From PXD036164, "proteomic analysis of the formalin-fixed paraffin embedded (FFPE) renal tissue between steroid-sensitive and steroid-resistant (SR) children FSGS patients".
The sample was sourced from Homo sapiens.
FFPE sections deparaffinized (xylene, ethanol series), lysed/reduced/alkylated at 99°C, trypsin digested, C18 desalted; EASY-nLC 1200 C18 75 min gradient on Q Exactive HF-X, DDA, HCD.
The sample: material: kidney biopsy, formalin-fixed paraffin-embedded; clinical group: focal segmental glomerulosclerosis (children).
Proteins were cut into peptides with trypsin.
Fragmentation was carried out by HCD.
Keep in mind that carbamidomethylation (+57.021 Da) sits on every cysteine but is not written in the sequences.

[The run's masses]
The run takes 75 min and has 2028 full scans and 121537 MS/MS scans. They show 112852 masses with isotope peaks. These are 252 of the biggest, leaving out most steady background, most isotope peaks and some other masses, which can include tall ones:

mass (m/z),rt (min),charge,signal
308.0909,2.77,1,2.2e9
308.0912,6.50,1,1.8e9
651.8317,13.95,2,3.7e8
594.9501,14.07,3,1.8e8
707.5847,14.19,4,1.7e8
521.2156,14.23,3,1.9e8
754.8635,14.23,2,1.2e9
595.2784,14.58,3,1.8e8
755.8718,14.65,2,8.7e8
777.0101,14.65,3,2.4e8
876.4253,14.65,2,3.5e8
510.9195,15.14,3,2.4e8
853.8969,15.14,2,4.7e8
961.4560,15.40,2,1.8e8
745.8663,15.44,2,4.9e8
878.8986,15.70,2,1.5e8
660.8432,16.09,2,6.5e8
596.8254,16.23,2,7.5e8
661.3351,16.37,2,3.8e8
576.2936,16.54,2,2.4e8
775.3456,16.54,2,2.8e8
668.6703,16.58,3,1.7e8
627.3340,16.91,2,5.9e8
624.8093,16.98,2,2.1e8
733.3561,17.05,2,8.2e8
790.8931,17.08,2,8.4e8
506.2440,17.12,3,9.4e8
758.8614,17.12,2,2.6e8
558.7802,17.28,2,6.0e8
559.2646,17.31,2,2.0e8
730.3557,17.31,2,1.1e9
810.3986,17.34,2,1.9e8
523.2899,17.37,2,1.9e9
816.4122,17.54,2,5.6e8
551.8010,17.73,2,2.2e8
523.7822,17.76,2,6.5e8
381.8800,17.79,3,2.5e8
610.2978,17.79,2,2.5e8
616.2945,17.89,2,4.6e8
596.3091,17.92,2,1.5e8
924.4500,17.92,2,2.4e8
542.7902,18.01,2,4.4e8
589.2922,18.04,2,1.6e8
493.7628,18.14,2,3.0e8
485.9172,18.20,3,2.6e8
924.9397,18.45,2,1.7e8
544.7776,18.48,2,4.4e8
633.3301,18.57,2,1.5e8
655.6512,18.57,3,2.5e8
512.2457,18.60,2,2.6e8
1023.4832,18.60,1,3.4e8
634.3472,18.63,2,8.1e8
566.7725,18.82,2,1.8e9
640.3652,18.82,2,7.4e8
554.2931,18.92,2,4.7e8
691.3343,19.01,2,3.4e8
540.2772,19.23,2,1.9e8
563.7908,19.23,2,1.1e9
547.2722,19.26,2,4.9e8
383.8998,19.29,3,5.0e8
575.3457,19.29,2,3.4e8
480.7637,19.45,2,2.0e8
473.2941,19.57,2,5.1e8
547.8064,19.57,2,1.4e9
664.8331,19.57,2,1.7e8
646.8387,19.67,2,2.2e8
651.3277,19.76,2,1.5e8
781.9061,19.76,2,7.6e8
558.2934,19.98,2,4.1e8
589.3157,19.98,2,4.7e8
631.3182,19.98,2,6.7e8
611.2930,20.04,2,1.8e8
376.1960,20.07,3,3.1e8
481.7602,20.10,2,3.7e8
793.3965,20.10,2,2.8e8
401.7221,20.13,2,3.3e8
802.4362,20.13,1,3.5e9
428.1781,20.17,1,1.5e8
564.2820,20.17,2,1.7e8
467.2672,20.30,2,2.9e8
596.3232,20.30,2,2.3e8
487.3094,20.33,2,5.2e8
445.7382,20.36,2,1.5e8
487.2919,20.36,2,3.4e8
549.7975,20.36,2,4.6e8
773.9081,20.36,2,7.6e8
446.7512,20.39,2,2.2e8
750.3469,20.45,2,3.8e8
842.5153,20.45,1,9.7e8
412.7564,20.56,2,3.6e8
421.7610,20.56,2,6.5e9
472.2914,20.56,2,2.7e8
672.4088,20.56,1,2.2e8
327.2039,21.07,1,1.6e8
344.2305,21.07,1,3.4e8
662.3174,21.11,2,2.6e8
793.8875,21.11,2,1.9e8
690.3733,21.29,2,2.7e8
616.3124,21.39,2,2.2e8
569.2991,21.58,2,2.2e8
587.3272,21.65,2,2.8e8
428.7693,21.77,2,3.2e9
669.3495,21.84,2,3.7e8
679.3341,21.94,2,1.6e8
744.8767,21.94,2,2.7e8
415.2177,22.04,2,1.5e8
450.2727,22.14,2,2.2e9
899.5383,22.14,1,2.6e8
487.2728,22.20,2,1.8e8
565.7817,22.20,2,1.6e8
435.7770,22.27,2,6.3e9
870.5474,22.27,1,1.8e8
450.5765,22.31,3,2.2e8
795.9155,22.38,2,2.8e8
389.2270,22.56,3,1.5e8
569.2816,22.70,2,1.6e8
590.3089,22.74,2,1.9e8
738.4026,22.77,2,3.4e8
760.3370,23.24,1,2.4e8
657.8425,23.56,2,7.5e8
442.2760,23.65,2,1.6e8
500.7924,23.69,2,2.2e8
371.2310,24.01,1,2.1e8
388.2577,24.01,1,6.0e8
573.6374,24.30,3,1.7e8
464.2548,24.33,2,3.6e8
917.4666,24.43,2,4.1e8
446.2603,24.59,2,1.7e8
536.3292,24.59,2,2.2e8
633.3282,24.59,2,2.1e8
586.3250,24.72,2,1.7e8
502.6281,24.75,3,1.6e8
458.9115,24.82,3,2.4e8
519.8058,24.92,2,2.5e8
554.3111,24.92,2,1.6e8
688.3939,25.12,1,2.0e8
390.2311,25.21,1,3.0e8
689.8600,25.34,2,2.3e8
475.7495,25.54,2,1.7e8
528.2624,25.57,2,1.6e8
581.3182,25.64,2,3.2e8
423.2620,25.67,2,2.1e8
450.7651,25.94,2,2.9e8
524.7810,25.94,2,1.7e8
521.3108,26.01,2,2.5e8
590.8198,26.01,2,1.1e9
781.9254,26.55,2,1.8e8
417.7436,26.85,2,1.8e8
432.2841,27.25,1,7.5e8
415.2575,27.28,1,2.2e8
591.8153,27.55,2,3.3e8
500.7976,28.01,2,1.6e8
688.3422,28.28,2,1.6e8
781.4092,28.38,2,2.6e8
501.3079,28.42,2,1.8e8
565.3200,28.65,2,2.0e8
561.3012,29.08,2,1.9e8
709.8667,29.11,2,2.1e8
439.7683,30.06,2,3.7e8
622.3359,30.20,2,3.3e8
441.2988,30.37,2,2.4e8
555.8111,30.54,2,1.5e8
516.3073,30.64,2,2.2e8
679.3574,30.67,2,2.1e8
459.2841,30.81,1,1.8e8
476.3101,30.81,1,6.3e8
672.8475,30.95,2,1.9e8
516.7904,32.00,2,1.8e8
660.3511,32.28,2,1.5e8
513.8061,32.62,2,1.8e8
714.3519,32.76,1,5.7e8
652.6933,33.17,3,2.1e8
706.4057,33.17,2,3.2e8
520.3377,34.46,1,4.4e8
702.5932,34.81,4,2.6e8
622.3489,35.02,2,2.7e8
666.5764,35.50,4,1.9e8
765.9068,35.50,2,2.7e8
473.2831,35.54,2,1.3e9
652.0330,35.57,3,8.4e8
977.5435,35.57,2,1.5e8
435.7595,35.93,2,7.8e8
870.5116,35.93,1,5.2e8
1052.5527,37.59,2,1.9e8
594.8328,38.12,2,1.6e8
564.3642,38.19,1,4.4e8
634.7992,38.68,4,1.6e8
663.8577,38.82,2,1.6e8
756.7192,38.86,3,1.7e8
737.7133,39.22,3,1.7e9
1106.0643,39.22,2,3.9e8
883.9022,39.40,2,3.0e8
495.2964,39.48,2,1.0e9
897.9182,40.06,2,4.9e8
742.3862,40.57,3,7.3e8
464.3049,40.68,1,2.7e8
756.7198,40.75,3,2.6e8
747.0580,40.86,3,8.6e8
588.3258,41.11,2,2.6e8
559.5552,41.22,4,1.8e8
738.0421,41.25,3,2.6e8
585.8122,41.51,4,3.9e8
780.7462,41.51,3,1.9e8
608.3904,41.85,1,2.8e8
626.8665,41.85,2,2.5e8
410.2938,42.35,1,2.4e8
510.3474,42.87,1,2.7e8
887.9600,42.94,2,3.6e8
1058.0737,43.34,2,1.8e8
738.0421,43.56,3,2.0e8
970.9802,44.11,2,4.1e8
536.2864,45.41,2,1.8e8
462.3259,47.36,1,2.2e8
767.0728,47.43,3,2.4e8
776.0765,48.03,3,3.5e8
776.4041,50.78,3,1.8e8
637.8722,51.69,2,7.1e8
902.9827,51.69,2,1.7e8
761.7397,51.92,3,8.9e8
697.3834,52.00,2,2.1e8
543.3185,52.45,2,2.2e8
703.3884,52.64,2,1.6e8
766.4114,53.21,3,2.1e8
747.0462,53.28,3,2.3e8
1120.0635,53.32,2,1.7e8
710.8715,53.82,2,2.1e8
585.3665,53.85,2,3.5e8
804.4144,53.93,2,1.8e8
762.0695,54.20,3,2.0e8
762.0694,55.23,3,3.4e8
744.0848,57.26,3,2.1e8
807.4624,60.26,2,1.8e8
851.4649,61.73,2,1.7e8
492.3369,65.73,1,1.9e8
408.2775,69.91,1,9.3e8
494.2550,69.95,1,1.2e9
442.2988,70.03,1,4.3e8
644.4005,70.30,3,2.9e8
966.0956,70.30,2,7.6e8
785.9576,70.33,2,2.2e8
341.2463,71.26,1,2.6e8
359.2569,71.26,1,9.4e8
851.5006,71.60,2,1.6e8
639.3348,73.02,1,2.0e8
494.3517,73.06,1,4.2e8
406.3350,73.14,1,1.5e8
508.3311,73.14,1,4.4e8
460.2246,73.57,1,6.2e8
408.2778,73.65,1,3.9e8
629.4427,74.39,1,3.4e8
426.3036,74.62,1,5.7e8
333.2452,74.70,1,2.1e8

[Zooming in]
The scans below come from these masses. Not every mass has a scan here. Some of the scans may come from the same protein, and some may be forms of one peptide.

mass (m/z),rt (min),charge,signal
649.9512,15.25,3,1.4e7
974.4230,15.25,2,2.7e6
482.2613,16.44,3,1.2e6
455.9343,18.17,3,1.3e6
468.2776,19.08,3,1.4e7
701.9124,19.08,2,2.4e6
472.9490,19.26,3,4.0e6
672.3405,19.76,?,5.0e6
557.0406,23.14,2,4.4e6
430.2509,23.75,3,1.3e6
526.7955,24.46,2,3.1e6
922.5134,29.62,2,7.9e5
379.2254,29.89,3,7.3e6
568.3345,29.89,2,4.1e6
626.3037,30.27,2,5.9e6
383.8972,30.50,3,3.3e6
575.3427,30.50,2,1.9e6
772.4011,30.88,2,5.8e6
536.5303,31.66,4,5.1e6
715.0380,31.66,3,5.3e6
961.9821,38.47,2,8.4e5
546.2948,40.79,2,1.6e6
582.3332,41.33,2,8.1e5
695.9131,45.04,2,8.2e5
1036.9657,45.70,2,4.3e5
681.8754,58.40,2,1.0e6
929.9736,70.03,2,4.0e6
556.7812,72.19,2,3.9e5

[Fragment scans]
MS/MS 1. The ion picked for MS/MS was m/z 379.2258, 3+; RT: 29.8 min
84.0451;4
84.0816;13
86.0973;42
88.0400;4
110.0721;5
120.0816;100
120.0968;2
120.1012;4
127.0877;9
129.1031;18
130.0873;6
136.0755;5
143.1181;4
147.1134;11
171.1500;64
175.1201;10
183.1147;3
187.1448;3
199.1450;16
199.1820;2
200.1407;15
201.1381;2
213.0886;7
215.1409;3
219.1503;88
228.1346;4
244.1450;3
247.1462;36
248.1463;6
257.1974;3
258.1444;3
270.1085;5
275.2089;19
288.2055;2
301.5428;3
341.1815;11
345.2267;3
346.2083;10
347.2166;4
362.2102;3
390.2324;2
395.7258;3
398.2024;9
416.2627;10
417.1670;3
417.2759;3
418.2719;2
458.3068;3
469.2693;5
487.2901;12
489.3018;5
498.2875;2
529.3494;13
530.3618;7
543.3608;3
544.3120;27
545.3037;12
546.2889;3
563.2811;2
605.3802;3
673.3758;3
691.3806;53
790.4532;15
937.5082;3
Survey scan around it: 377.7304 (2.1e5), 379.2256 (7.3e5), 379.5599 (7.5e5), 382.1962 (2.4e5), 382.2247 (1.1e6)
Likeliest peptide: VVFVFGPDKK
Confidence: 99%
Source protein: Peroxiredoxin-6 (PRDX6, P30041)
Fragment assignments: 147.11 [y1], 275.21 [y2], 390.23 [y3], 487.29 [y4], 244.15 [y4²⁺], 544.31 [y5], 691.38 [y6], 790.45 [y7], 395.73 [y7²⁺], 937.51 [y8], 469.27 [y8²⁺], 199.15 [b2], 346.21 [b3], 129.10 [y1-H2O], 130.09 [y1-NH3], 257.20 [y2-H2O], 673.38 [y6-H2O], 171.15 [a2], 213.09 [int(PD)], 219.15 [int(VF-CO)], 247.15 [int(VF)], 270.11 [int(GPD)], 341.18 [int(PDK)], 398.20 [int(GPDK)], 84.08 [immonium K-NH3], 88.04 [immonium D], 120.08 [immonium F]

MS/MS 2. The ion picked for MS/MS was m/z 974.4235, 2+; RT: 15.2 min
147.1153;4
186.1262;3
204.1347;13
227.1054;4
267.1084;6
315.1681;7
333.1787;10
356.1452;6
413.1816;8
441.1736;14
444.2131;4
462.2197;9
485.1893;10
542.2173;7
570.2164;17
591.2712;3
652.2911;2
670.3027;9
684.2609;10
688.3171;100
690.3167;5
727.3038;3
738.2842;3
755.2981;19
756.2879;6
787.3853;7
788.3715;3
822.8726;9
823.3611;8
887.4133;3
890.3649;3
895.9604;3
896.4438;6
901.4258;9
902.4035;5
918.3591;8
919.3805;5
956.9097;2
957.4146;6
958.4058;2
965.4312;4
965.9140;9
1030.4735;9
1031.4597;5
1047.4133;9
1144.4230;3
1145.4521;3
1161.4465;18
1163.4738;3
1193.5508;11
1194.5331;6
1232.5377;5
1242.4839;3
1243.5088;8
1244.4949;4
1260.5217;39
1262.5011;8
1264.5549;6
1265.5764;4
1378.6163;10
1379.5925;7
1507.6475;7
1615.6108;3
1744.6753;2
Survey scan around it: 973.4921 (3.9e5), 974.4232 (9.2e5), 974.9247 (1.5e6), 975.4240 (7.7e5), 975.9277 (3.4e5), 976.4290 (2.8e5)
Likeliest peptide: SSEHENAYENVPEEEGK
Confidence: 99%
Source protein: PDZK1-interacting protein 1 (PDZK1IP1, Q13113)
Fragment assignments: 147.12 [y1], 204.13 [y2], 333.18 [y3], 462.22 [y4], 591.27 [y5], 688.32 [y6], 787.39 [y7], 901.43 [y8], 1030.47 [y9], 1193.55 [y10], 1264.55 [y11], 1378.62 [y12], 1507.65 [y13], 822.87 [y14²⁺], 441.17 [b4], 570.22 [b5], 684.26 [b6], 755.30 [b7], 918.36 [b8], 1047.41 [b9], 1161.45 [b10], 1260.52 [b11], 1744.68 [b15], 186.13 [y2-H2O], 315.17 [y3-H2O], 444.21 [y4-H2O], 670.30 [y6-H2O], 1144.42 [b10-NH3], 1243.51 [b11-NH3], 413.18 [a4], 727.30 [a7], 890.36 [a8], 965.91 [precursor-NH3²⁺], 227.11 [int(PE)], 267.11 [int(EH)], 356.15 [int(PEE)], 485.19 [int(PEEE)]

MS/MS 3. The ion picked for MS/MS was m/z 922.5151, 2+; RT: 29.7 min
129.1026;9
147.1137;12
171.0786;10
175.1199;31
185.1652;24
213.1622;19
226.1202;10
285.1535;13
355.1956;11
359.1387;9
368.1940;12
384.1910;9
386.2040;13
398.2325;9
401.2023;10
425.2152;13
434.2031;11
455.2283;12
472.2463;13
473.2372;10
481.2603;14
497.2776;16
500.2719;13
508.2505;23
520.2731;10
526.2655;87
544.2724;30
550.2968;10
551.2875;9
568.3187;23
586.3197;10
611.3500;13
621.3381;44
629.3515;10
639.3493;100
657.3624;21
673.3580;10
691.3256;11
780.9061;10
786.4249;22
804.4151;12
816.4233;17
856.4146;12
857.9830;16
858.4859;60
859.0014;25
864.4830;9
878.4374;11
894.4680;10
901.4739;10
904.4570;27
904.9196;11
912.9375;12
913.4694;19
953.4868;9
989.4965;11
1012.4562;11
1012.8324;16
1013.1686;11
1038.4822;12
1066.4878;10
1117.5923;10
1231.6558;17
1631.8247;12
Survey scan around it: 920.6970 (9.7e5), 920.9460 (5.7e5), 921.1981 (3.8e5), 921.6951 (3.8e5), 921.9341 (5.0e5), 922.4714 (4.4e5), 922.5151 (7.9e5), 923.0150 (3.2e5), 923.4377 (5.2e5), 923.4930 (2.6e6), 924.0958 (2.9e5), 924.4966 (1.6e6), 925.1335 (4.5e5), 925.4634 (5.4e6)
Likeliest peptide: VIATDINESK[Methyl]LQELEK
Confidence: 20%
Could also be: VIATDINESKLQE[Methyl]LEK 5%; VIATDINESKLQELE[Methyl]K 5%; VIATDINE[Methyl]SKLQELEK 5%
Source protein: Dehydrogenase/reductase SDR family member 6 (BDH2, Q9BUT1), if the peptide is right
Fragment assignments, assuming the first: 147.11 [y1], 1117.59 [y9], 1231.66 [y10], 780.91 [y13²⁺], 1631.82 [y14], 816.42 [y14²⁺], 213.16 [b2], 500.27 [b5], 129.10 [y1-H2O], 550.30 [y9-H2O²⁺], 185.17 [a2]

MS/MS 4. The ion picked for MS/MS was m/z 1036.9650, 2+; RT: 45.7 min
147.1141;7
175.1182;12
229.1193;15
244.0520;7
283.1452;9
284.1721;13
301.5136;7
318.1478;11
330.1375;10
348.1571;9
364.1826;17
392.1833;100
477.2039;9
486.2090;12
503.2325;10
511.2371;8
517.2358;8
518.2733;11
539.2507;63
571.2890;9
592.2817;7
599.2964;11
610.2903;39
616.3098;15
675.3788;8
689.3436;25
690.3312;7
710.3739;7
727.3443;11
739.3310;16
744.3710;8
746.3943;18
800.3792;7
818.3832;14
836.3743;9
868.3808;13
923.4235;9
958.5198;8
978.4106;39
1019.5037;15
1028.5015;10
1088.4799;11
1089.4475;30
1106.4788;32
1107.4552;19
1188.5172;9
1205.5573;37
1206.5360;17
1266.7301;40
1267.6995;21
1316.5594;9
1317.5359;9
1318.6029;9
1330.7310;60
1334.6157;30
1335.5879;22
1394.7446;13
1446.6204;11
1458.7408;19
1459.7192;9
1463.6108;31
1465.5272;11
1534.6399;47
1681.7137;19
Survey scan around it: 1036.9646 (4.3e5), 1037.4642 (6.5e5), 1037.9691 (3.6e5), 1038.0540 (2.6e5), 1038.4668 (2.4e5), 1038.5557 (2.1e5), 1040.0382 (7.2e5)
Likeliest peptide: [Formyl]-TVYFAEEVQCEGNSFHK
Confidence: 90%
Source protein: Cysteine and glycine-rich protein 1 (CSRP1, P21291)
Fragment assignments: 147.11 [y1], 284.17 [y2], 518.27 [y4], 689.34 [y6], 818.38 [y7], 978.41 [y8], 1106.48 [y9], 1205.56 [y10], 1463.61 [y12], 1534.64 [y13], 1681.71 [y14], 229.12 [b2], 392.18 [b3], 539.25 [b4], 610.29 [b5], 739.33 [b6], 868.38 [b7], 800.38 [y7-H2O], 1089.45 [y9-NH3], 1188.52 [y10-NH3], 1316.56 [y11-H2O], 1317.54 [y11-NH3], 1446.62 [y12-NH3], 592.28 [b5-H2O], 364.18 [a3], 348.16 [int(FAE)], 486.21 [int(NSFH)]

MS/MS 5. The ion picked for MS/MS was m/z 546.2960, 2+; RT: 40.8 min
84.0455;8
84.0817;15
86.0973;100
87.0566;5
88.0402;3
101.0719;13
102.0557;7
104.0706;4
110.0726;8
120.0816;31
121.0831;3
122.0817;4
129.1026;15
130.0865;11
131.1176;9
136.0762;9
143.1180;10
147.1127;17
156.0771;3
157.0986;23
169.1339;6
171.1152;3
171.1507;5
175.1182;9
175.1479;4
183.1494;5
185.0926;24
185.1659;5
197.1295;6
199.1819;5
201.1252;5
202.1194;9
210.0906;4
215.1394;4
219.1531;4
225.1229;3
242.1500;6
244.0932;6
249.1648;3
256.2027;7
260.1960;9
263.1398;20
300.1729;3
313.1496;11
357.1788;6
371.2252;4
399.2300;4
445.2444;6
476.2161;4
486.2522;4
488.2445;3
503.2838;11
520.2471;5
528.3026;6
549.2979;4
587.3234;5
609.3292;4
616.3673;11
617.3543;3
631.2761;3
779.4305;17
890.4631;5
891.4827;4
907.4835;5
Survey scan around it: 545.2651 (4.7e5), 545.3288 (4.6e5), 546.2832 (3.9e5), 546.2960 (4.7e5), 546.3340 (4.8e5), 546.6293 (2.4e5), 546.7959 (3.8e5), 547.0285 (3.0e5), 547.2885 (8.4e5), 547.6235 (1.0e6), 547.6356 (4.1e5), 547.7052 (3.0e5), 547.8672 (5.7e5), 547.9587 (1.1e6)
Likeliest peptide: [Formyl]-GVQYLNEIK
Confidence: 85%
Source protein: Elongation factor 2 (EEF2, P13639)
Fragment assignments: 147.11 [y1], 260.20 [y2], 503.28 [y4], 616.37 [y5], 779.43 [y6], 907.48 [y7], 185.09 [b2], 313.15 [b3], 476.22 [b4], 129.10 [y1-H2O], 130.09 [y1-NH3], 371.23 [y3-H2O], 486.25 [y4-NH3], 300.17 [y5-NH3²⁺], 890.46 [y7-NH3], 445.24 [y7-H2O²⁺], 157.10 [a2], 244.09 [int(NE)], 357.18 [int(LNE)], 84.05 [immonium E-H2O], 84.08 [immonium K-NH3], 86.10 [immonium L/I], 87.06 [immonium N], 101.07 [immonium Q], 102.06 [immonium E], 136.08 [immonium Y]

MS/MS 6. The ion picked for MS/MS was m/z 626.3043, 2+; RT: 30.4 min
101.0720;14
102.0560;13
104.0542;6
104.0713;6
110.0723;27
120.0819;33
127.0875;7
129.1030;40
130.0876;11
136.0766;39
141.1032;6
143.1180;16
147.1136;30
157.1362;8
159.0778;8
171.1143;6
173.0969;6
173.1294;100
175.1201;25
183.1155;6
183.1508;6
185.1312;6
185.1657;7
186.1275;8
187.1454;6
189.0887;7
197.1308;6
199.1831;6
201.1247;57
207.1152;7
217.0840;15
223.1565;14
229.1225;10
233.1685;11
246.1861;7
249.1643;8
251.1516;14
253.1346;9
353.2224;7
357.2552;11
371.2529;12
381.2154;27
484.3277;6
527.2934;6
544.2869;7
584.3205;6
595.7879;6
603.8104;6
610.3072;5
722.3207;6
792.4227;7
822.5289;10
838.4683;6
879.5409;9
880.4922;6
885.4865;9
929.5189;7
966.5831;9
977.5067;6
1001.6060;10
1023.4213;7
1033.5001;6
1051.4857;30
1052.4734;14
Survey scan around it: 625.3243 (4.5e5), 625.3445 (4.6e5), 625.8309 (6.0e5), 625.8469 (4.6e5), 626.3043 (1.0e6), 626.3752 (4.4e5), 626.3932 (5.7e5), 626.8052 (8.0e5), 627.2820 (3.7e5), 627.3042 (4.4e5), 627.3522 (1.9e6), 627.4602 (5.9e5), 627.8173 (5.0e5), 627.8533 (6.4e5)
Likeliest peptide: TVGSDTFYSFK
Confidence: 90%
Source protein: Kininogen-1 (KNG1, P01042)
Fragment assignments: 147.11 [y1], 381.22 [y3], 1051.49 [y9], 201.12 [b2], 129.10 [y1-H2O], 130.09 [y1-NH3], 183.12 [b2-H2O], 173.13 [a2], 120.08 [immonium F], 136.08 [immonium Y]

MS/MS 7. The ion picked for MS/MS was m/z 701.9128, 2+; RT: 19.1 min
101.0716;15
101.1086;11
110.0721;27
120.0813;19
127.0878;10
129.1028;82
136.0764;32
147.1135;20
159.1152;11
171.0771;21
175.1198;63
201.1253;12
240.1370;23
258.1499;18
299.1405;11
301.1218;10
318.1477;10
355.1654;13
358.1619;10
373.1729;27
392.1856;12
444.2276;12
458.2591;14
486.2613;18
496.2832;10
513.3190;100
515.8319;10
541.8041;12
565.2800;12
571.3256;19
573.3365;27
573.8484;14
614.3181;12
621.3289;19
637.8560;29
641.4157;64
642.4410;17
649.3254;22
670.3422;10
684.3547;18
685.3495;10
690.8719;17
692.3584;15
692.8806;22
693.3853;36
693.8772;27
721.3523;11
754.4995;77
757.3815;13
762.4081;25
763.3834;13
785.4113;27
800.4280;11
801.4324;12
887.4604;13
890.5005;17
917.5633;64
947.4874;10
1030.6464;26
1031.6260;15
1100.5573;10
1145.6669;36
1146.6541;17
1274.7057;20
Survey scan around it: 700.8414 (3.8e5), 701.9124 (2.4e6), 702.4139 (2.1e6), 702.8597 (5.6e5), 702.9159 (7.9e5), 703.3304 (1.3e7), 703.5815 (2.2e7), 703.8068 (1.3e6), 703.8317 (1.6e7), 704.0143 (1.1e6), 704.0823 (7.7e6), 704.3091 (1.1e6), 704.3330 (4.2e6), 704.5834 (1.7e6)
Likeliest peptide: KEDLYLKPIQR
Confidence: 99%
Source protein: Elongation factor 2 (EEF2, P13639)
Fragment assignments: 175.12 [y1], 513.32 [y4], 641.42 [y5], 754.50 [y6], 917.56 [y7], 1030.65 [y8], 515.83 [y8²⁺], 1145.67 [y9], 573.34 [y9²⁺], 1274.71 [y10], 637.86 [y10²⁺], 258.15 [b2], 373.17 [b3], 486.26 [b4], 649.33 [b5], 762.41 [b6], 890.50 [b7], 496.28 [y4-NH3], 240.14 [b2-H2O], 355.17 [b3-H2O], 101.11 [a1], 621.33 [a5], 693.39 [precursor-NH3²⁺], 358.16 [int(EDL)], 392.19 [int(DLY)], 101.07 [immonium Q], 136.08 [immonium Y]

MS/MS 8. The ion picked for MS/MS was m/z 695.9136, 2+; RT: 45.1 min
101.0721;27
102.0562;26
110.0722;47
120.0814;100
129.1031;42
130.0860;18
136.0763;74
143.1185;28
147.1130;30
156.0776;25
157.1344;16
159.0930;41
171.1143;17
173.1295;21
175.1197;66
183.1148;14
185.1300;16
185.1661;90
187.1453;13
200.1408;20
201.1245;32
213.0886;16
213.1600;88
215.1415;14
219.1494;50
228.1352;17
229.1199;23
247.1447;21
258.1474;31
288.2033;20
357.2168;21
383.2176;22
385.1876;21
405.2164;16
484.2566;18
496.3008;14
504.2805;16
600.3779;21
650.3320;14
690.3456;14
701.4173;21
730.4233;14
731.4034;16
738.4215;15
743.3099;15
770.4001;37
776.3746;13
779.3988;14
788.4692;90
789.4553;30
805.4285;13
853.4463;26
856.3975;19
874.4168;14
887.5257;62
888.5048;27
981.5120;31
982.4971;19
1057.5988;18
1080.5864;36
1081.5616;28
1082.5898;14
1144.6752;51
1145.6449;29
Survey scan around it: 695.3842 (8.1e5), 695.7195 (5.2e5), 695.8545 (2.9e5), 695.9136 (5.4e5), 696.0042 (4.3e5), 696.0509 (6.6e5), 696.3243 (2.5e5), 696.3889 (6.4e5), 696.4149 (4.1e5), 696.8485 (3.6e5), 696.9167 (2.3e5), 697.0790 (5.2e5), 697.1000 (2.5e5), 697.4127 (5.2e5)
Likeliest peptide: VFSGLVSTGLK[Formyl]VR
Confidence: 90%
Source protein: Elongation factor 2 (EEF2, P13639)
Fragment assignments: 175.12 [y1], 600.38 [y5], 701.42 [y6], 788.47 [y7], 887.53 [y8], 1144.68 [y11], 247.14 [b2], 504.28 [b5], 219.15 [a2], 405.22 [int(FSGL)], 120.08 [immonium F]

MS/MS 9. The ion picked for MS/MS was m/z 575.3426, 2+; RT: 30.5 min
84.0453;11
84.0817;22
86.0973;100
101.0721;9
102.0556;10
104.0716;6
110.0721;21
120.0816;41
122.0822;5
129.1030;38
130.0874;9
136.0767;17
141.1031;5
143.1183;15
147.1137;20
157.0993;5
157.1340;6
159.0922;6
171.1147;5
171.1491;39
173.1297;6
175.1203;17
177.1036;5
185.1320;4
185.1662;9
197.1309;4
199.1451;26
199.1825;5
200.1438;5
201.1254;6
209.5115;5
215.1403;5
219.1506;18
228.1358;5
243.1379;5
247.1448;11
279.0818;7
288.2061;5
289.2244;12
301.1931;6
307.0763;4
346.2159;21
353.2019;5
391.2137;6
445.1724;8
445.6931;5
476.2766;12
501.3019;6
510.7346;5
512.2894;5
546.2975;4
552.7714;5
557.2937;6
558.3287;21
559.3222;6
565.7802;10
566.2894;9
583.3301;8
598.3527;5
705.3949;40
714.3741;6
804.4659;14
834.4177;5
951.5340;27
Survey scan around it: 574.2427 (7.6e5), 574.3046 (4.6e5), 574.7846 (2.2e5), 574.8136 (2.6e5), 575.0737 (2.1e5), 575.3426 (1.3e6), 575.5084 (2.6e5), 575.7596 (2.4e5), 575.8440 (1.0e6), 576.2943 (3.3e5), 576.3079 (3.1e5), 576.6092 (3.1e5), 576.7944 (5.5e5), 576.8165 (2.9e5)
Relative to scan 1, the neutral mass is about 14.02 Da heavier. Recurring here: scan 1's b2, b3 and y1. Shifted by that mass: that scan's y2 to 289.22, y4 to 501.30, y5 to 558.33, y6 to 705.39, y7 to 804.47.
Likeliest peptide: VVFVFGPDK[Methyl]K
Confidence: 90%
Source protein: Peroxiredoxin-6 (PRDX6, P30041)
Fragment assignments: 147.11 [y1], 289.22 [y2], 501.30 [y4], 558.33 [y5], 705.39 [y6], 353.20 [y6²⁺], 804.47 [y7], 951.53 [y8], 476.28 [y8²⁺], 199.15 [b2], 346.22 [b3], 129.10 [y1-H2O], 130.09 [y1-NH3], 171.15 [a2], 84.08 [immonium K-NH3], 120.08 [immonium F]

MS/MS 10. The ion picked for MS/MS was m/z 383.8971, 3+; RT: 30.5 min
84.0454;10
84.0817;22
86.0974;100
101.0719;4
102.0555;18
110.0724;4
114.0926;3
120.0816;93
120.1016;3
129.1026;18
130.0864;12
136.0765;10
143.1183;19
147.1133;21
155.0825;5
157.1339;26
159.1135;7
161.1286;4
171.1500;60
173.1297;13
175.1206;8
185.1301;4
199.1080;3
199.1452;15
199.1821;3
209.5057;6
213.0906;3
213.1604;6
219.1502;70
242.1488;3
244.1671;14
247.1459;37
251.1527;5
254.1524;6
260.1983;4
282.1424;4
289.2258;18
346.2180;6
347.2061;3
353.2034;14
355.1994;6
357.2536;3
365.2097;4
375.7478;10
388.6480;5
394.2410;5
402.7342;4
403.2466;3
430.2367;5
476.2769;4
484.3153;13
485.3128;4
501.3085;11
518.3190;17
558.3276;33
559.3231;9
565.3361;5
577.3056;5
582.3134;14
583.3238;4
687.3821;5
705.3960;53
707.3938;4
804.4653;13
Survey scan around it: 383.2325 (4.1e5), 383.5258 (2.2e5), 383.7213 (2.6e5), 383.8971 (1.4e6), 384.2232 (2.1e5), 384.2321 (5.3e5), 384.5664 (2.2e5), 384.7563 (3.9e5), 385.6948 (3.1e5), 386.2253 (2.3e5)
The same neutral mass as scan 9, in a different charge state and at about the same time. Recurring here: that scan's y1, y2, y4, y5, y6, y6²⁺, y7 and y8²⁺.
Likeliest peptide: VVFVFGPDK[Methyl]K
Confidence: 90%
Source protein: Peroxiredoxin-6 (PRDX6, P30041)
Fragment assignments: 147.11 [y1], 289.23 [y2], 501.31 [y4], 251.15 [y4²⁺], 558.33 [y5], 705.40 [y6], 353.20 [y6²⁺], 804.47 [y7], 402.73 [y7²⁺], 476.28 [y8²⁺], 199.15 [b2], 346.22 [b3], 129.10 [y1-H2O], 130.09 [y1-NH3], 242.15 [y4-H2O²⁺], 687.38 [y6-H2O], 171.15 [a2], 155.08 [int(GP)], 219.15 [int(VF-CO)], 247.15 [int(VF)], 355.20 [int(PDK[Methyl])], 84.08 [immonium K-NH3], 120.08 [immonium F]

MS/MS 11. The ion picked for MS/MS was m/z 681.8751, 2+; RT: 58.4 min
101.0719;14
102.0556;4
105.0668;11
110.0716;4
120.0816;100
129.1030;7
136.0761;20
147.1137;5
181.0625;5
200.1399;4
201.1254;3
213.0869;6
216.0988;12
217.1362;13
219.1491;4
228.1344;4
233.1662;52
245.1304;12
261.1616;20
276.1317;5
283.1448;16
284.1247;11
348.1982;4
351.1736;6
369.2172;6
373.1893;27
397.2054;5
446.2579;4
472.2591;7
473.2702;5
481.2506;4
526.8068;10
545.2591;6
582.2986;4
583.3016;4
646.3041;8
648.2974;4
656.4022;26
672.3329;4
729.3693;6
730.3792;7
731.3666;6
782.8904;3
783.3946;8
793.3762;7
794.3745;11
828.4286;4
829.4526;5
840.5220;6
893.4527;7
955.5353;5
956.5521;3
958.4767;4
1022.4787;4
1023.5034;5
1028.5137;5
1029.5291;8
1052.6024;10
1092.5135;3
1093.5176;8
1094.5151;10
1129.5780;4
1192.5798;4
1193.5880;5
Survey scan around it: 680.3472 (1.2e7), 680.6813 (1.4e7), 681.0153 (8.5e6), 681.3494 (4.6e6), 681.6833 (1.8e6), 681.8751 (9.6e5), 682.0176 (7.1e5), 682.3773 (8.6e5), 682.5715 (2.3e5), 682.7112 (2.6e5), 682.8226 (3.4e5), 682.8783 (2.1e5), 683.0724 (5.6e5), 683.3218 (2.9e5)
Likeliest peptide: YFPDAIPLIGEK
Confidence: 99%
Source protein: Kynurenine 3-monooxygenase (KMO, O15229)
Fragment assignments: 147.11 [y1], 446.26 [y4], 656.40 [y6], 840.52 [y8], 955.54 [y9], 1052.60 [y10], 526.81 [y10²⁺], 129.10 [y1-H2O], 283.14 [a2], 284.12 [int(PDA)], 102.06 [immonium E], 120.08 [immonium F], 136.08 [immonium Y]

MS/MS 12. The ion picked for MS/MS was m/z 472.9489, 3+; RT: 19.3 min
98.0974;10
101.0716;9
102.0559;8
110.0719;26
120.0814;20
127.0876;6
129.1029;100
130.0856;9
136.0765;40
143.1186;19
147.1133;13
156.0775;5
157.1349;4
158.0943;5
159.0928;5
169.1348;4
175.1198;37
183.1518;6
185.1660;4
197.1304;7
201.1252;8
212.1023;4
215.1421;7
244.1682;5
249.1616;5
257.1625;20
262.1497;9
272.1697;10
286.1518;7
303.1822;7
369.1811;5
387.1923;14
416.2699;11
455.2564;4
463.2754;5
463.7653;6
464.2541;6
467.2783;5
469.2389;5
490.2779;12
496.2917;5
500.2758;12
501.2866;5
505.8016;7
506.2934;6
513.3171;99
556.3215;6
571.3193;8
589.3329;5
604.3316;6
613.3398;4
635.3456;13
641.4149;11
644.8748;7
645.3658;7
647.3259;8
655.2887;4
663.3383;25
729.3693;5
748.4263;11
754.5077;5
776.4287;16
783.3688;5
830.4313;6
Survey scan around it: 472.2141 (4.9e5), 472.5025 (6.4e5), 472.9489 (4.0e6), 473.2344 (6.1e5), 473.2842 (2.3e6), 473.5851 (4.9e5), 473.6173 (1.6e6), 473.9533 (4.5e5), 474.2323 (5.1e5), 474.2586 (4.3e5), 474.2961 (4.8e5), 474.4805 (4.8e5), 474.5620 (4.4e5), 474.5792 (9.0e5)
Likeliest peptide: KE[Methyl]DLYLKPIQR
Confidence: 45%
Could also be: KED[Methyl]LYLKPIQR 35%; K[Methyl]EDLYLKPIQR 10%
Source protein: Elongation factor 2 (EEF2, P13639)
Fragment assignments, assuming the first: 175.12 [y1], 303.18 [y2], 416.27 [y3], 513.32 [y4], 257.16 [y4²⁺], 641.41 [y5], 754.51 [y6], 644.87 [y10²⁺], 387.19 [b3], 500.28 [b4], 663.34 [b5], 776.43 [b6], 501.29 [b8²⁺], 158.09 [y1-NH3], 286.15 [y2-NH3], 496.29 [y4-NH3], 369.18 [b3-H2O], 613.34 [b10-NH3²⁺], 244.17 [a2], 635.35 [a5], 748.43 [a6], 467.28 [precursor-NH3³⁺], 101.07 [immonium Q], 136.08 [immonium Y]

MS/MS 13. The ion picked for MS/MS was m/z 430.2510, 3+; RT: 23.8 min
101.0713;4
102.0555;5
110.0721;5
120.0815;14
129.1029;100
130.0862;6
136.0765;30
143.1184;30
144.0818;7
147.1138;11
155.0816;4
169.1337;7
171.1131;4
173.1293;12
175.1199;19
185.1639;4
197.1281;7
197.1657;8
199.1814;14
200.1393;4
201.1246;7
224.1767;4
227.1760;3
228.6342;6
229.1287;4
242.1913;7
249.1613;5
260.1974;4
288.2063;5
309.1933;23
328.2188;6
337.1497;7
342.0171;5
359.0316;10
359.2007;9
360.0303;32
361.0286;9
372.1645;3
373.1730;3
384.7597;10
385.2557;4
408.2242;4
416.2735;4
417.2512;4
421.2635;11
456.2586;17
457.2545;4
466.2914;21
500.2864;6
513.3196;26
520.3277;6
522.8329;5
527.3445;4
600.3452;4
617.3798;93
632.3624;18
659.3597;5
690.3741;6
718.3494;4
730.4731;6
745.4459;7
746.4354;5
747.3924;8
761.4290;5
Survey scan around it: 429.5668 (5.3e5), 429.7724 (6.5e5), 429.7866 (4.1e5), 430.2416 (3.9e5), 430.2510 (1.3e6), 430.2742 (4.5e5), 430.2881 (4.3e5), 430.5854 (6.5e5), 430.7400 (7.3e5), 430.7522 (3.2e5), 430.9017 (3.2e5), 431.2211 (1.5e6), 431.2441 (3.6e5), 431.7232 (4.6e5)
Likeliest peptide: EDLYLK[Methyl]PIQR
Confidence: 75%
Source protein: Elongation factor 2 (EEF2, P13639), if the peptide is right
Fragment assignments: 175.12 [y1], 513.32 [y4], 328.22 [y5²⁺], 384.76 [y6²⁺], 466.29 [y7²⁺], 522.83 [y8²⁺], 102.06 [a1], 101.07 [immonium Q], 136.08 [immonium Y]

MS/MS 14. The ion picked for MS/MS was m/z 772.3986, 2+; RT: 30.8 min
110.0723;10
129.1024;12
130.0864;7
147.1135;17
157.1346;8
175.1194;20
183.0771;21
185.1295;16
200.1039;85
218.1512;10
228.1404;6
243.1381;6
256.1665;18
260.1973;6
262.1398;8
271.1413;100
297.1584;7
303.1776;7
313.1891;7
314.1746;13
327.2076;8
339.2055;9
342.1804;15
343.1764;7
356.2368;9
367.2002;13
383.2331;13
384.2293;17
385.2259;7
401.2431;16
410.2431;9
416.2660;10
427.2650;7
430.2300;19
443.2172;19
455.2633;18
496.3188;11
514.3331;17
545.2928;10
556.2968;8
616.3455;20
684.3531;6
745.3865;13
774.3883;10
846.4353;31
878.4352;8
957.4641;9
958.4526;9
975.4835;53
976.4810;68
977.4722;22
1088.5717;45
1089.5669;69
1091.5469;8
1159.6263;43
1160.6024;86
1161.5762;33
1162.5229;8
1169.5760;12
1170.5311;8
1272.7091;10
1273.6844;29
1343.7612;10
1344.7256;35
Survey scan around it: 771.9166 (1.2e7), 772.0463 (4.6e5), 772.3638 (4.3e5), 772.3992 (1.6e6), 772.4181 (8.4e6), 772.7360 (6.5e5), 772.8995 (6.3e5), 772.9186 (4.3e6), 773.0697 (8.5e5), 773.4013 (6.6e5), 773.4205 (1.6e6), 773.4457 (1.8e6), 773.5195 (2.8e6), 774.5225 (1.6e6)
Likeliest peptide: ARPFPDGLAEDIDK
Confidence: 90%
Source protein: Elongation factor 2 (EEF2, P13639)
Fragment assignments: 147.11 [y1], 262.14 [y2], 684.35 [b6], 1169.58 [b11], 129.10 [y1-H2O], 130.09 [y1-NH3], 957.46 [y9-H2O], 958.45 [y9-NH3]
Probable co-eluting peptide: AQALAIETEAELQR [z=2] - 175.12 [y1], 200.10 [b2], 271.14 [b3], 303.18 [y2], 455.26 [b5], 616.35 [y5], 745.39 [y6], 846.44 [y7]

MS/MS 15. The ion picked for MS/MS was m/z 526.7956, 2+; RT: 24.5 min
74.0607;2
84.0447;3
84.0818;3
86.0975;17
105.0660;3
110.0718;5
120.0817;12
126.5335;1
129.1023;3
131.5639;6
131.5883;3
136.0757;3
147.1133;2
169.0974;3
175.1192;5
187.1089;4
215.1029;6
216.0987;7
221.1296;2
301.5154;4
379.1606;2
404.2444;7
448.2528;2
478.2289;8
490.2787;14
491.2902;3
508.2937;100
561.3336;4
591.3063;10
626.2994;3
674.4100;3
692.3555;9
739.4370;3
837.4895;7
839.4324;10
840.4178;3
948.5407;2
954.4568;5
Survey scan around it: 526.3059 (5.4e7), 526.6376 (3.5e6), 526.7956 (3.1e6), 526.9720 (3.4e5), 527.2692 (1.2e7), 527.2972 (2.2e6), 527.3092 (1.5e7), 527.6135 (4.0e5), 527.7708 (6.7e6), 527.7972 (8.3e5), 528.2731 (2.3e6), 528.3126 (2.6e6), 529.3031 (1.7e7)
Likeliest peptide: SQYILSVSR
Confidence: 99%
Source protein: Kynurenine 3-monooxygenase (KMO, O15229)
Fragment assignments: 175.12 [y1], 448.25 [y4], 561.33 [y5], 674.41 [y6], 837.49 [y7], 216.10 [b2], 379.16 [b3], 692.36 [b6], 84.04 [immonium Q-NH3], 86.10 [immonium L/I], 136.08 [immonium Y]

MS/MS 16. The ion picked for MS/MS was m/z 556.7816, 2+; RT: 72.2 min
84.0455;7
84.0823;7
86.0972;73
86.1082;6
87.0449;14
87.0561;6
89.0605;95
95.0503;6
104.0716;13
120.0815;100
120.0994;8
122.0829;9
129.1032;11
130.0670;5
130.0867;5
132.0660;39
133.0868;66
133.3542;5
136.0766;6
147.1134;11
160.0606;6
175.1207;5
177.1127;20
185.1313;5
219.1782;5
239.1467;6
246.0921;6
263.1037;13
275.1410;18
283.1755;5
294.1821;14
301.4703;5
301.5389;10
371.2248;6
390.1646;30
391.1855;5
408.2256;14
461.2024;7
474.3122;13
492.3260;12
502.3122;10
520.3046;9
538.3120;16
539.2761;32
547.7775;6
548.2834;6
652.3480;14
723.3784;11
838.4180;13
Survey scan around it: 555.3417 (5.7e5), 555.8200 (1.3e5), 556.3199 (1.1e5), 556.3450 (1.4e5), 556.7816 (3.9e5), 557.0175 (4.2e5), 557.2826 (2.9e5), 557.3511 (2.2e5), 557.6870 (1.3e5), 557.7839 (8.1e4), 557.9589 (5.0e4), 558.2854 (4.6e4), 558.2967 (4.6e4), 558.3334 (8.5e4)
Likeliest peptide: [Formyl]-VFDAIMNFK
Confidence: 85%
Source protein: Elongation factor 2 (EEF2, P13639)
Fragment assignments: 147.11 [y1], 294.18 [y2], 408.23 [y3], 652.35 [y5], 723.38 [y6], 838.42 [y7], 275.14 [b2], 390.16 [b3], 461.20 [b4], 129.10 [y1-H2O], 130.09 [y1-NH3], 547.78 [precursor-H2O²⁺], 84.08 [immonium K-NH3], 86.10 [immonium L/I], 87.06 [immonium N], 120.08 [immonium F], 548.28 [precursor-H2O²⁺ M+1]

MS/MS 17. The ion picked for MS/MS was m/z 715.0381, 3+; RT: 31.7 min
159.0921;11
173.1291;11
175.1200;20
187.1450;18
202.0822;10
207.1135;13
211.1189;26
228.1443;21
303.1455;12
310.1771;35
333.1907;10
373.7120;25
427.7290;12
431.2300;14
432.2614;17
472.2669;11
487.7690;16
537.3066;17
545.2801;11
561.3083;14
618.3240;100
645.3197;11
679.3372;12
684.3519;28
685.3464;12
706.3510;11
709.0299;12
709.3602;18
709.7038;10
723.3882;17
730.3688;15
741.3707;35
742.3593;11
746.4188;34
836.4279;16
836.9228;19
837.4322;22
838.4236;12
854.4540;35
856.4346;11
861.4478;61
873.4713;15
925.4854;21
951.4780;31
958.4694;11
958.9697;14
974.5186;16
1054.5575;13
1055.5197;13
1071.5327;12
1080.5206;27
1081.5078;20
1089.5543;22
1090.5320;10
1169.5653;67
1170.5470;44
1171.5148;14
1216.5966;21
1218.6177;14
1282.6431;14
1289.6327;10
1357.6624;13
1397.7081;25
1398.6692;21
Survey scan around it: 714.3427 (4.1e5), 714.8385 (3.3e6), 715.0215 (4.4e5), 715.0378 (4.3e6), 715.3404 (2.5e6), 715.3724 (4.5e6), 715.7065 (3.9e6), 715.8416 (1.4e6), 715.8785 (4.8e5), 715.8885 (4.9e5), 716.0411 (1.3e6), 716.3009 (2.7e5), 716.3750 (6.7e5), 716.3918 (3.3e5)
Compared with scan 14, this peptide measures about 599.31 Da heavier. Shared peaks include that scan's b6 and b11. Moved by the same mass: that scan's y1 to 746.42 (y7 here), y2 to 861.45 (y8 here).
Likeliest peptide: ARPFPDGLAEDIDKGEVSAR
Confidence: 99%
Source protein: Elongation factor 2 (EEF2, P13639)
Fragment assignments: 175.12 [y1], 333.19 [y3], 432.26 [y4], 561.31 [y5], 618.32 [y6], 746.42 [y7], 373.71 [y7²⁺], 861.45 [y8], 431.23 [y8²⁺], 974.52 [y9], 487.77 [y9²⁺], 1089.55 [y10], 545.28 [y10²⁺], 1218.62 [y11], 1289.63 [y12], 645.32 [y12²⁺], 730.37 [y14²⁺], 836.43 [y16²⁺], 958.47 [y18²⁺], 228.14 [b2], 472.27 [b4], 684.35 [b6], 741.37 [b7], 854.45 [b8], 427.73 [b8²⁺], 925.49 [b9], 1169.57 [b11], 1282.64 [b12], 856.43 [b16²⁺], 1071.53 [y10-H2O], 211.12 [b2-NH3], 837.43 [b8-NH3], 709.03 [precursor-H2O³⁺], 709.36 [precursor-NH3³⁺], 836.92 [y16²⁺ M+1], 958.97 [y18²⁺ M+1]

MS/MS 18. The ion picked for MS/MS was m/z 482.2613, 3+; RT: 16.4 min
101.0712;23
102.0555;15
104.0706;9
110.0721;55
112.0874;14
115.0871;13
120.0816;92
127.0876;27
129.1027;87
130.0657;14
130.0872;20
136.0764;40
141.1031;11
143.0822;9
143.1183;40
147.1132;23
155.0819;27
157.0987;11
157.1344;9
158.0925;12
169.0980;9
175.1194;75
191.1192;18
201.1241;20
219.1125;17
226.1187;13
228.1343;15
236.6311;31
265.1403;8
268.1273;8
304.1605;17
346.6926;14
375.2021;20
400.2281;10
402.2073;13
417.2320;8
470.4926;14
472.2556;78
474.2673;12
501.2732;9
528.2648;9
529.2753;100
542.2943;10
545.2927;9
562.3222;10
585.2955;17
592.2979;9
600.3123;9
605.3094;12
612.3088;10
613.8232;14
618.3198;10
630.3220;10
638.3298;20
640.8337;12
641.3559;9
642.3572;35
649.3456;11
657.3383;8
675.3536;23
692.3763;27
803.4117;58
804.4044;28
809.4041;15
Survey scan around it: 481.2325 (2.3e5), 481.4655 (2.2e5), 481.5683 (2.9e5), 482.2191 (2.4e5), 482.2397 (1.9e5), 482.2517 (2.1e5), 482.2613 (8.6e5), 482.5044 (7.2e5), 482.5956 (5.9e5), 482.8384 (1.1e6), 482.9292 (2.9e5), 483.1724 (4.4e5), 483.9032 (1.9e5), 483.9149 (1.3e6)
Likeliest peptide: FAAK[Methyl]GEGQLGPAER
Confidence: 65%
Could also be: FAAKGE[Methyl]GQLGPAER 20%
Source protein: Elongation factor 2 (EEF2, P13639)
Fragment assignments, assuming the first: 175.12 [y1], 304.16 [y2], 375.20 [y3], 472.26 [y4], 236.63 [y4²⁺], 529.28 [y5], 265.14 [y5²⁺], 642.36 [y6], 613.82 [y12²⁺], 649.35 [y13²⁺], 219.11 [b2], 618.32 [b6], 675.35 [b7], 803.41 [b8], 402.21 [b8²⁺], 158.09 [y1-NH3], 605.31 [y12-NH3²⁺], 640.83 [y13-NH3²⁺], 600.31 [b6-H2O], 657.34 [b7-H2O], 191.12 [a2], 115.09 [int(AA-CO)], 127.09 [int(GP-CO)], 141.10 [int(PA-CO)], 143.08 [int(AA)], 155.08 [int(GP)], 169.10 [int(PA)], 226.12 [int(GPA)], 101.07 [immonium Q], 102.06 [immonium E], 112.09 [immonium R-NH3], 120.08 [immonium F]

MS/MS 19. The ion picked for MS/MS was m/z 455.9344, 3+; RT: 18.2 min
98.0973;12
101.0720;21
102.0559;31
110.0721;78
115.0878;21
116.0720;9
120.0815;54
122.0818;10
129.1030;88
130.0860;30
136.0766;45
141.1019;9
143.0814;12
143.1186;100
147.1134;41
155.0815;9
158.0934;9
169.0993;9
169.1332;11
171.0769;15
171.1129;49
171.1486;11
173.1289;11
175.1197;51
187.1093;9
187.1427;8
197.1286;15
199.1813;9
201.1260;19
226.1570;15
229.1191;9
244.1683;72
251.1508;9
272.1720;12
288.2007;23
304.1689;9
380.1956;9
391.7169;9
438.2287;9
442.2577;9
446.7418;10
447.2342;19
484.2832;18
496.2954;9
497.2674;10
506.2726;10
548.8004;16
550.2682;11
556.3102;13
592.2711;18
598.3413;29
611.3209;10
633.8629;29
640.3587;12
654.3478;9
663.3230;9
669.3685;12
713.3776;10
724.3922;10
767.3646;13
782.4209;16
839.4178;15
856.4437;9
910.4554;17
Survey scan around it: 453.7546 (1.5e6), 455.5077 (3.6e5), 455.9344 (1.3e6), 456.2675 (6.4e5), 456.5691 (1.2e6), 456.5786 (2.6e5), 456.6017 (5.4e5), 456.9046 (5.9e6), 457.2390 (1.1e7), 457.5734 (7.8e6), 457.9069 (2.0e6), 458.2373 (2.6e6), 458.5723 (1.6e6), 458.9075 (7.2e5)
Likeliest peptide: VAVEAK[Methyl]NPADLPK
Confidence: 80%
Source protein: Elongation factor 2 (EEF2, P13639), if the peptide is right
Fragment assignments: 147.11 [y1], 244.17 [y2], 640.36 [y6], 484.28 [y9²⁺], 548.80 [y10²⁺], 598.34 [y11²⁺], 633.86 [y12²⁺], 171.11 [b2], 129.10 [y1-H2O], 130.09 [y1-NH3], 226.16 [y2-H2O], 143.12 [a2], 102.06 [immonium E]

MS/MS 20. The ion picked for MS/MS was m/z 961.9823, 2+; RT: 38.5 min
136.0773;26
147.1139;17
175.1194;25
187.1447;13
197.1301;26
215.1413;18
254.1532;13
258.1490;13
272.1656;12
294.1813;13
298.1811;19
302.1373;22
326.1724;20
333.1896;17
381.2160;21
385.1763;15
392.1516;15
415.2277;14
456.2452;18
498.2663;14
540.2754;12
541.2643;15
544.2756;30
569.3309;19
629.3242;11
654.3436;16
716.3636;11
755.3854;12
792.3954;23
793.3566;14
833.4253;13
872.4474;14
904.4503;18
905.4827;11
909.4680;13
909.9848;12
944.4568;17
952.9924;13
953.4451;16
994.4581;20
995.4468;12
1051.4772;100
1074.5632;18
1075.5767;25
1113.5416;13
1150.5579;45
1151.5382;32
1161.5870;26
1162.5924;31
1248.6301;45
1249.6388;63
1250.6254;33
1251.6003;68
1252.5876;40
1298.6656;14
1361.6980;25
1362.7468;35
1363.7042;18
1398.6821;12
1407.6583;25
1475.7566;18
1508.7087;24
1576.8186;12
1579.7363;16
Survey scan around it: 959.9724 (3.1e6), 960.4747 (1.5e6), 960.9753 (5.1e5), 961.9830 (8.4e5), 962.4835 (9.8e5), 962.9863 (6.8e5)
Compared with scan 6, the neutral mass is about 671.36 Da heavier. Recurring here: scan 6's y1, y3 and y9.
Likeliest peptide: ITEATK[Formyl]TVGSDTFYSFK
Confidence: 90%
Source protein: Kininogen-1 (KNG1, P01042)
Fragment assignments: 147.11 [y1], 294.18 [y2], 381.22 [y3], 544.28 [y4], 792.40 [y6], 994.46 [y8], 1051.48 [y9], 1150.56 [y10], 1251.60 [y11], 1407.66 [y12], 1508.71 [y13], 1579.74 [y14], 215.14 [b2], 197.13 [b2-H2O], 326.17 [b3-H2O], 654.34 [b6-H2O], 755.39 [b7-H2O], 456.25 [b9-H2O²⁺], 1113.54 [b11-H2O], 187.14 [a2], 953.45 [precursor-NH3²⁺], 302.14 [int(TEA)], 136.08 [immonium Y]

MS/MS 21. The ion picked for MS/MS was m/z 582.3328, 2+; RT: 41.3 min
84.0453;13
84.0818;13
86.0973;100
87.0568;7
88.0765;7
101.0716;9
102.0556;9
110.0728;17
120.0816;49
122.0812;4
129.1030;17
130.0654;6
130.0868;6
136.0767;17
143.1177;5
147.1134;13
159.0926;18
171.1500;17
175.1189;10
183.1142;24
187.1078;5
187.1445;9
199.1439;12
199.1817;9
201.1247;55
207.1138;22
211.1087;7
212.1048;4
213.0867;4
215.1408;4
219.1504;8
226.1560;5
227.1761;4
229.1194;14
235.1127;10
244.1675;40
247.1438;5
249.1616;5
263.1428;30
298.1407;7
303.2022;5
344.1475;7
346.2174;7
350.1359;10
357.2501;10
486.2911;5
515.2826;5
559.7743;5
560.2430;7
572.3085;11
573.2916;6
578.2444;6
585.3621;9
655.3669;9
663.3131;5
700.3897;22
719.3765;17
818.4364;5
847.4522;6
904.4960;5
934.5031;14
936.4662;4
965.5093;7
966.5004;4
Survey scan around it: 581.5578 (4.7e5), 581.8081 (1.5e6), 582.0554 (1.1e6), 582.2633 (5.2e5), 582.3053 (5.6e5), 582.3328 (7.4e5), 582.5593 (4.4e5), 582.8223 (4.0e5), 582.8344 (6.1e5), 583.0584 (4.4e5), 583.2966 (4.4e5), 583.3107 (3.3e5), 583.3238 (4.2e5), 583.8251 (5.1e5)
Against scan 1, the neutral mass is about 28.00 Da heavier. Shared peaks include scan 1's b2, b3 and y1. Moved by the same mass: scan 1's y2 to 303.20, y4 to 515.28, y5 to 572.31, y6 to 719.38, y7 to 818.44.
Likeliest peptide: VVFVFGPDK[Formyl]K
Confidence: 75%
Source protein: Peroxiredoxin-6 (PRDX6, P30041), if the peptide is right
Fragment assignments: 147.11 [y1], 303.20 [y2], 515.28 [y4], 572.31 [y5], 719.38 [y6], 818.44 [y7], 965.51 [y8], 199.14 [b2], 346.22 [b3], 129.10 [y1-H2O], 130.09 [y1-NH3], 171.15 [a2], 84.08 [immonium K-NH3], 120.08 [immonium F]

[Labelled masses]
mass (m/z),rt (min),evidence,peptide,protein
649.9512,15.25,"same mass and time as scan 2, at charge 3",SSEHENAYENVPEEEGK,PDZK1IP1
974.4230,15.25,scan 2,SSEHENAYENVPEEEGK,PDZK1IP1
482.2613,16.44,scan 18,FAAK[Methyl]GEGQLGPAER (site uncertain),EEF2
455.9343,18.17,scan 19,VAVEAK[Methyl]NPADLPK (uncertain),"EEF2, if the peptide is right"
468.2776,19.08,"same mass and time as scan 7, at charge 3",KEDLYLKPIQR,EEF2
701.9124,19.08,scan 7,KEDLYLKPIQR,EEF2
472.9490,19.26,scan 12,KE[Methyl]DLYLKPIQR (site uncertain),EEF2
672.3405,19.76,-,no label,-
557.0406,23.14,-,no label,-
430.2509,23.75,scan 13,EDLYLK[Methyl]PIQR (uncertain),"EEF2, if the peptide is right"
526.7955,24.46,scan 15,SQYILSVSR,KMO
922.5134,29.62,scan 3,VIATDINESK[Methyl]LQELEK (only a guess),"BDH2, if the peptide is right"
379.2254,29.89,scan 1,VVFVFGPDKK,PRDX6
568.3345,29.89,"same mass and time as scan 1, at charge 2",VVFVFGPDKK,PRDX6
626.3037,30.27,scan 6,TVGSDTFYSFK,KNG1
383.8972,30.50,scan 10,VVFVFGPDK[Methyl]K,PRDX6
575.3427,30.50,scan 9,VVFVFGPDK[Methyl]K,PRDX6
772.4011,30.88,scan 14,ARPFPDGLAEDIDK,EEF2
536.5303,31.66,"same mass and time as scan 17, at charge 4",ARPFPDGLAEDIDKGEVSAR,EEF2
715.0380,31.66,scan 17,ARPFPDGLAEDIDKGEVSAR,EEF2
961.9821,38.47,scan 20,ITEATK[Formyl]TVGSDTFYSFK,KNG1
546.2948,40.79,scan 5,[Formyl]-GVQYLNEIK,EEF2
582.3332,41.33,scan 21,VVFVFGPDK[Formyl]K (uncertain),"PRDX6, if the peptide is right"
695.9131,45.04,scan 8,VFSGLVSTGLK[Formyl]VR,EEF2
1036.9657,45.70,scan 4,[Formyl]-TVYFAEEVQCEGNSFHK,CSRP1
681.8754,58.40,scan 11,YFPDAIPLIGEK,KMO
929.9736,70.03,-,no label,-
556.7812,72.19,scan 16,[Formyl]-VFDAIMNFK,EEF2

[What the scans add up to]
- Scans 5, 7, 8, 12, 14, 16, 17 and 18: 7 peptides of Elongation factor 2 (EEF2, P13639). These scans cover residues 236-249, 300-308, 416-428, 439-449, 606-625 and 668-676 of its 858 residues. Scans 13 and 19 may belong here too.
- Scans 6 and 20: 2 peptides of Kininogen-1 (KNG1, P01042). These scans cover residues 59-75 of its 644 residues.
- Scans 11 and 15: 2 peptides of Kynurenine 3-monooxygenase (KMO, O15229). These scans cover residues 103-111 and 260-271 of its 486 residues.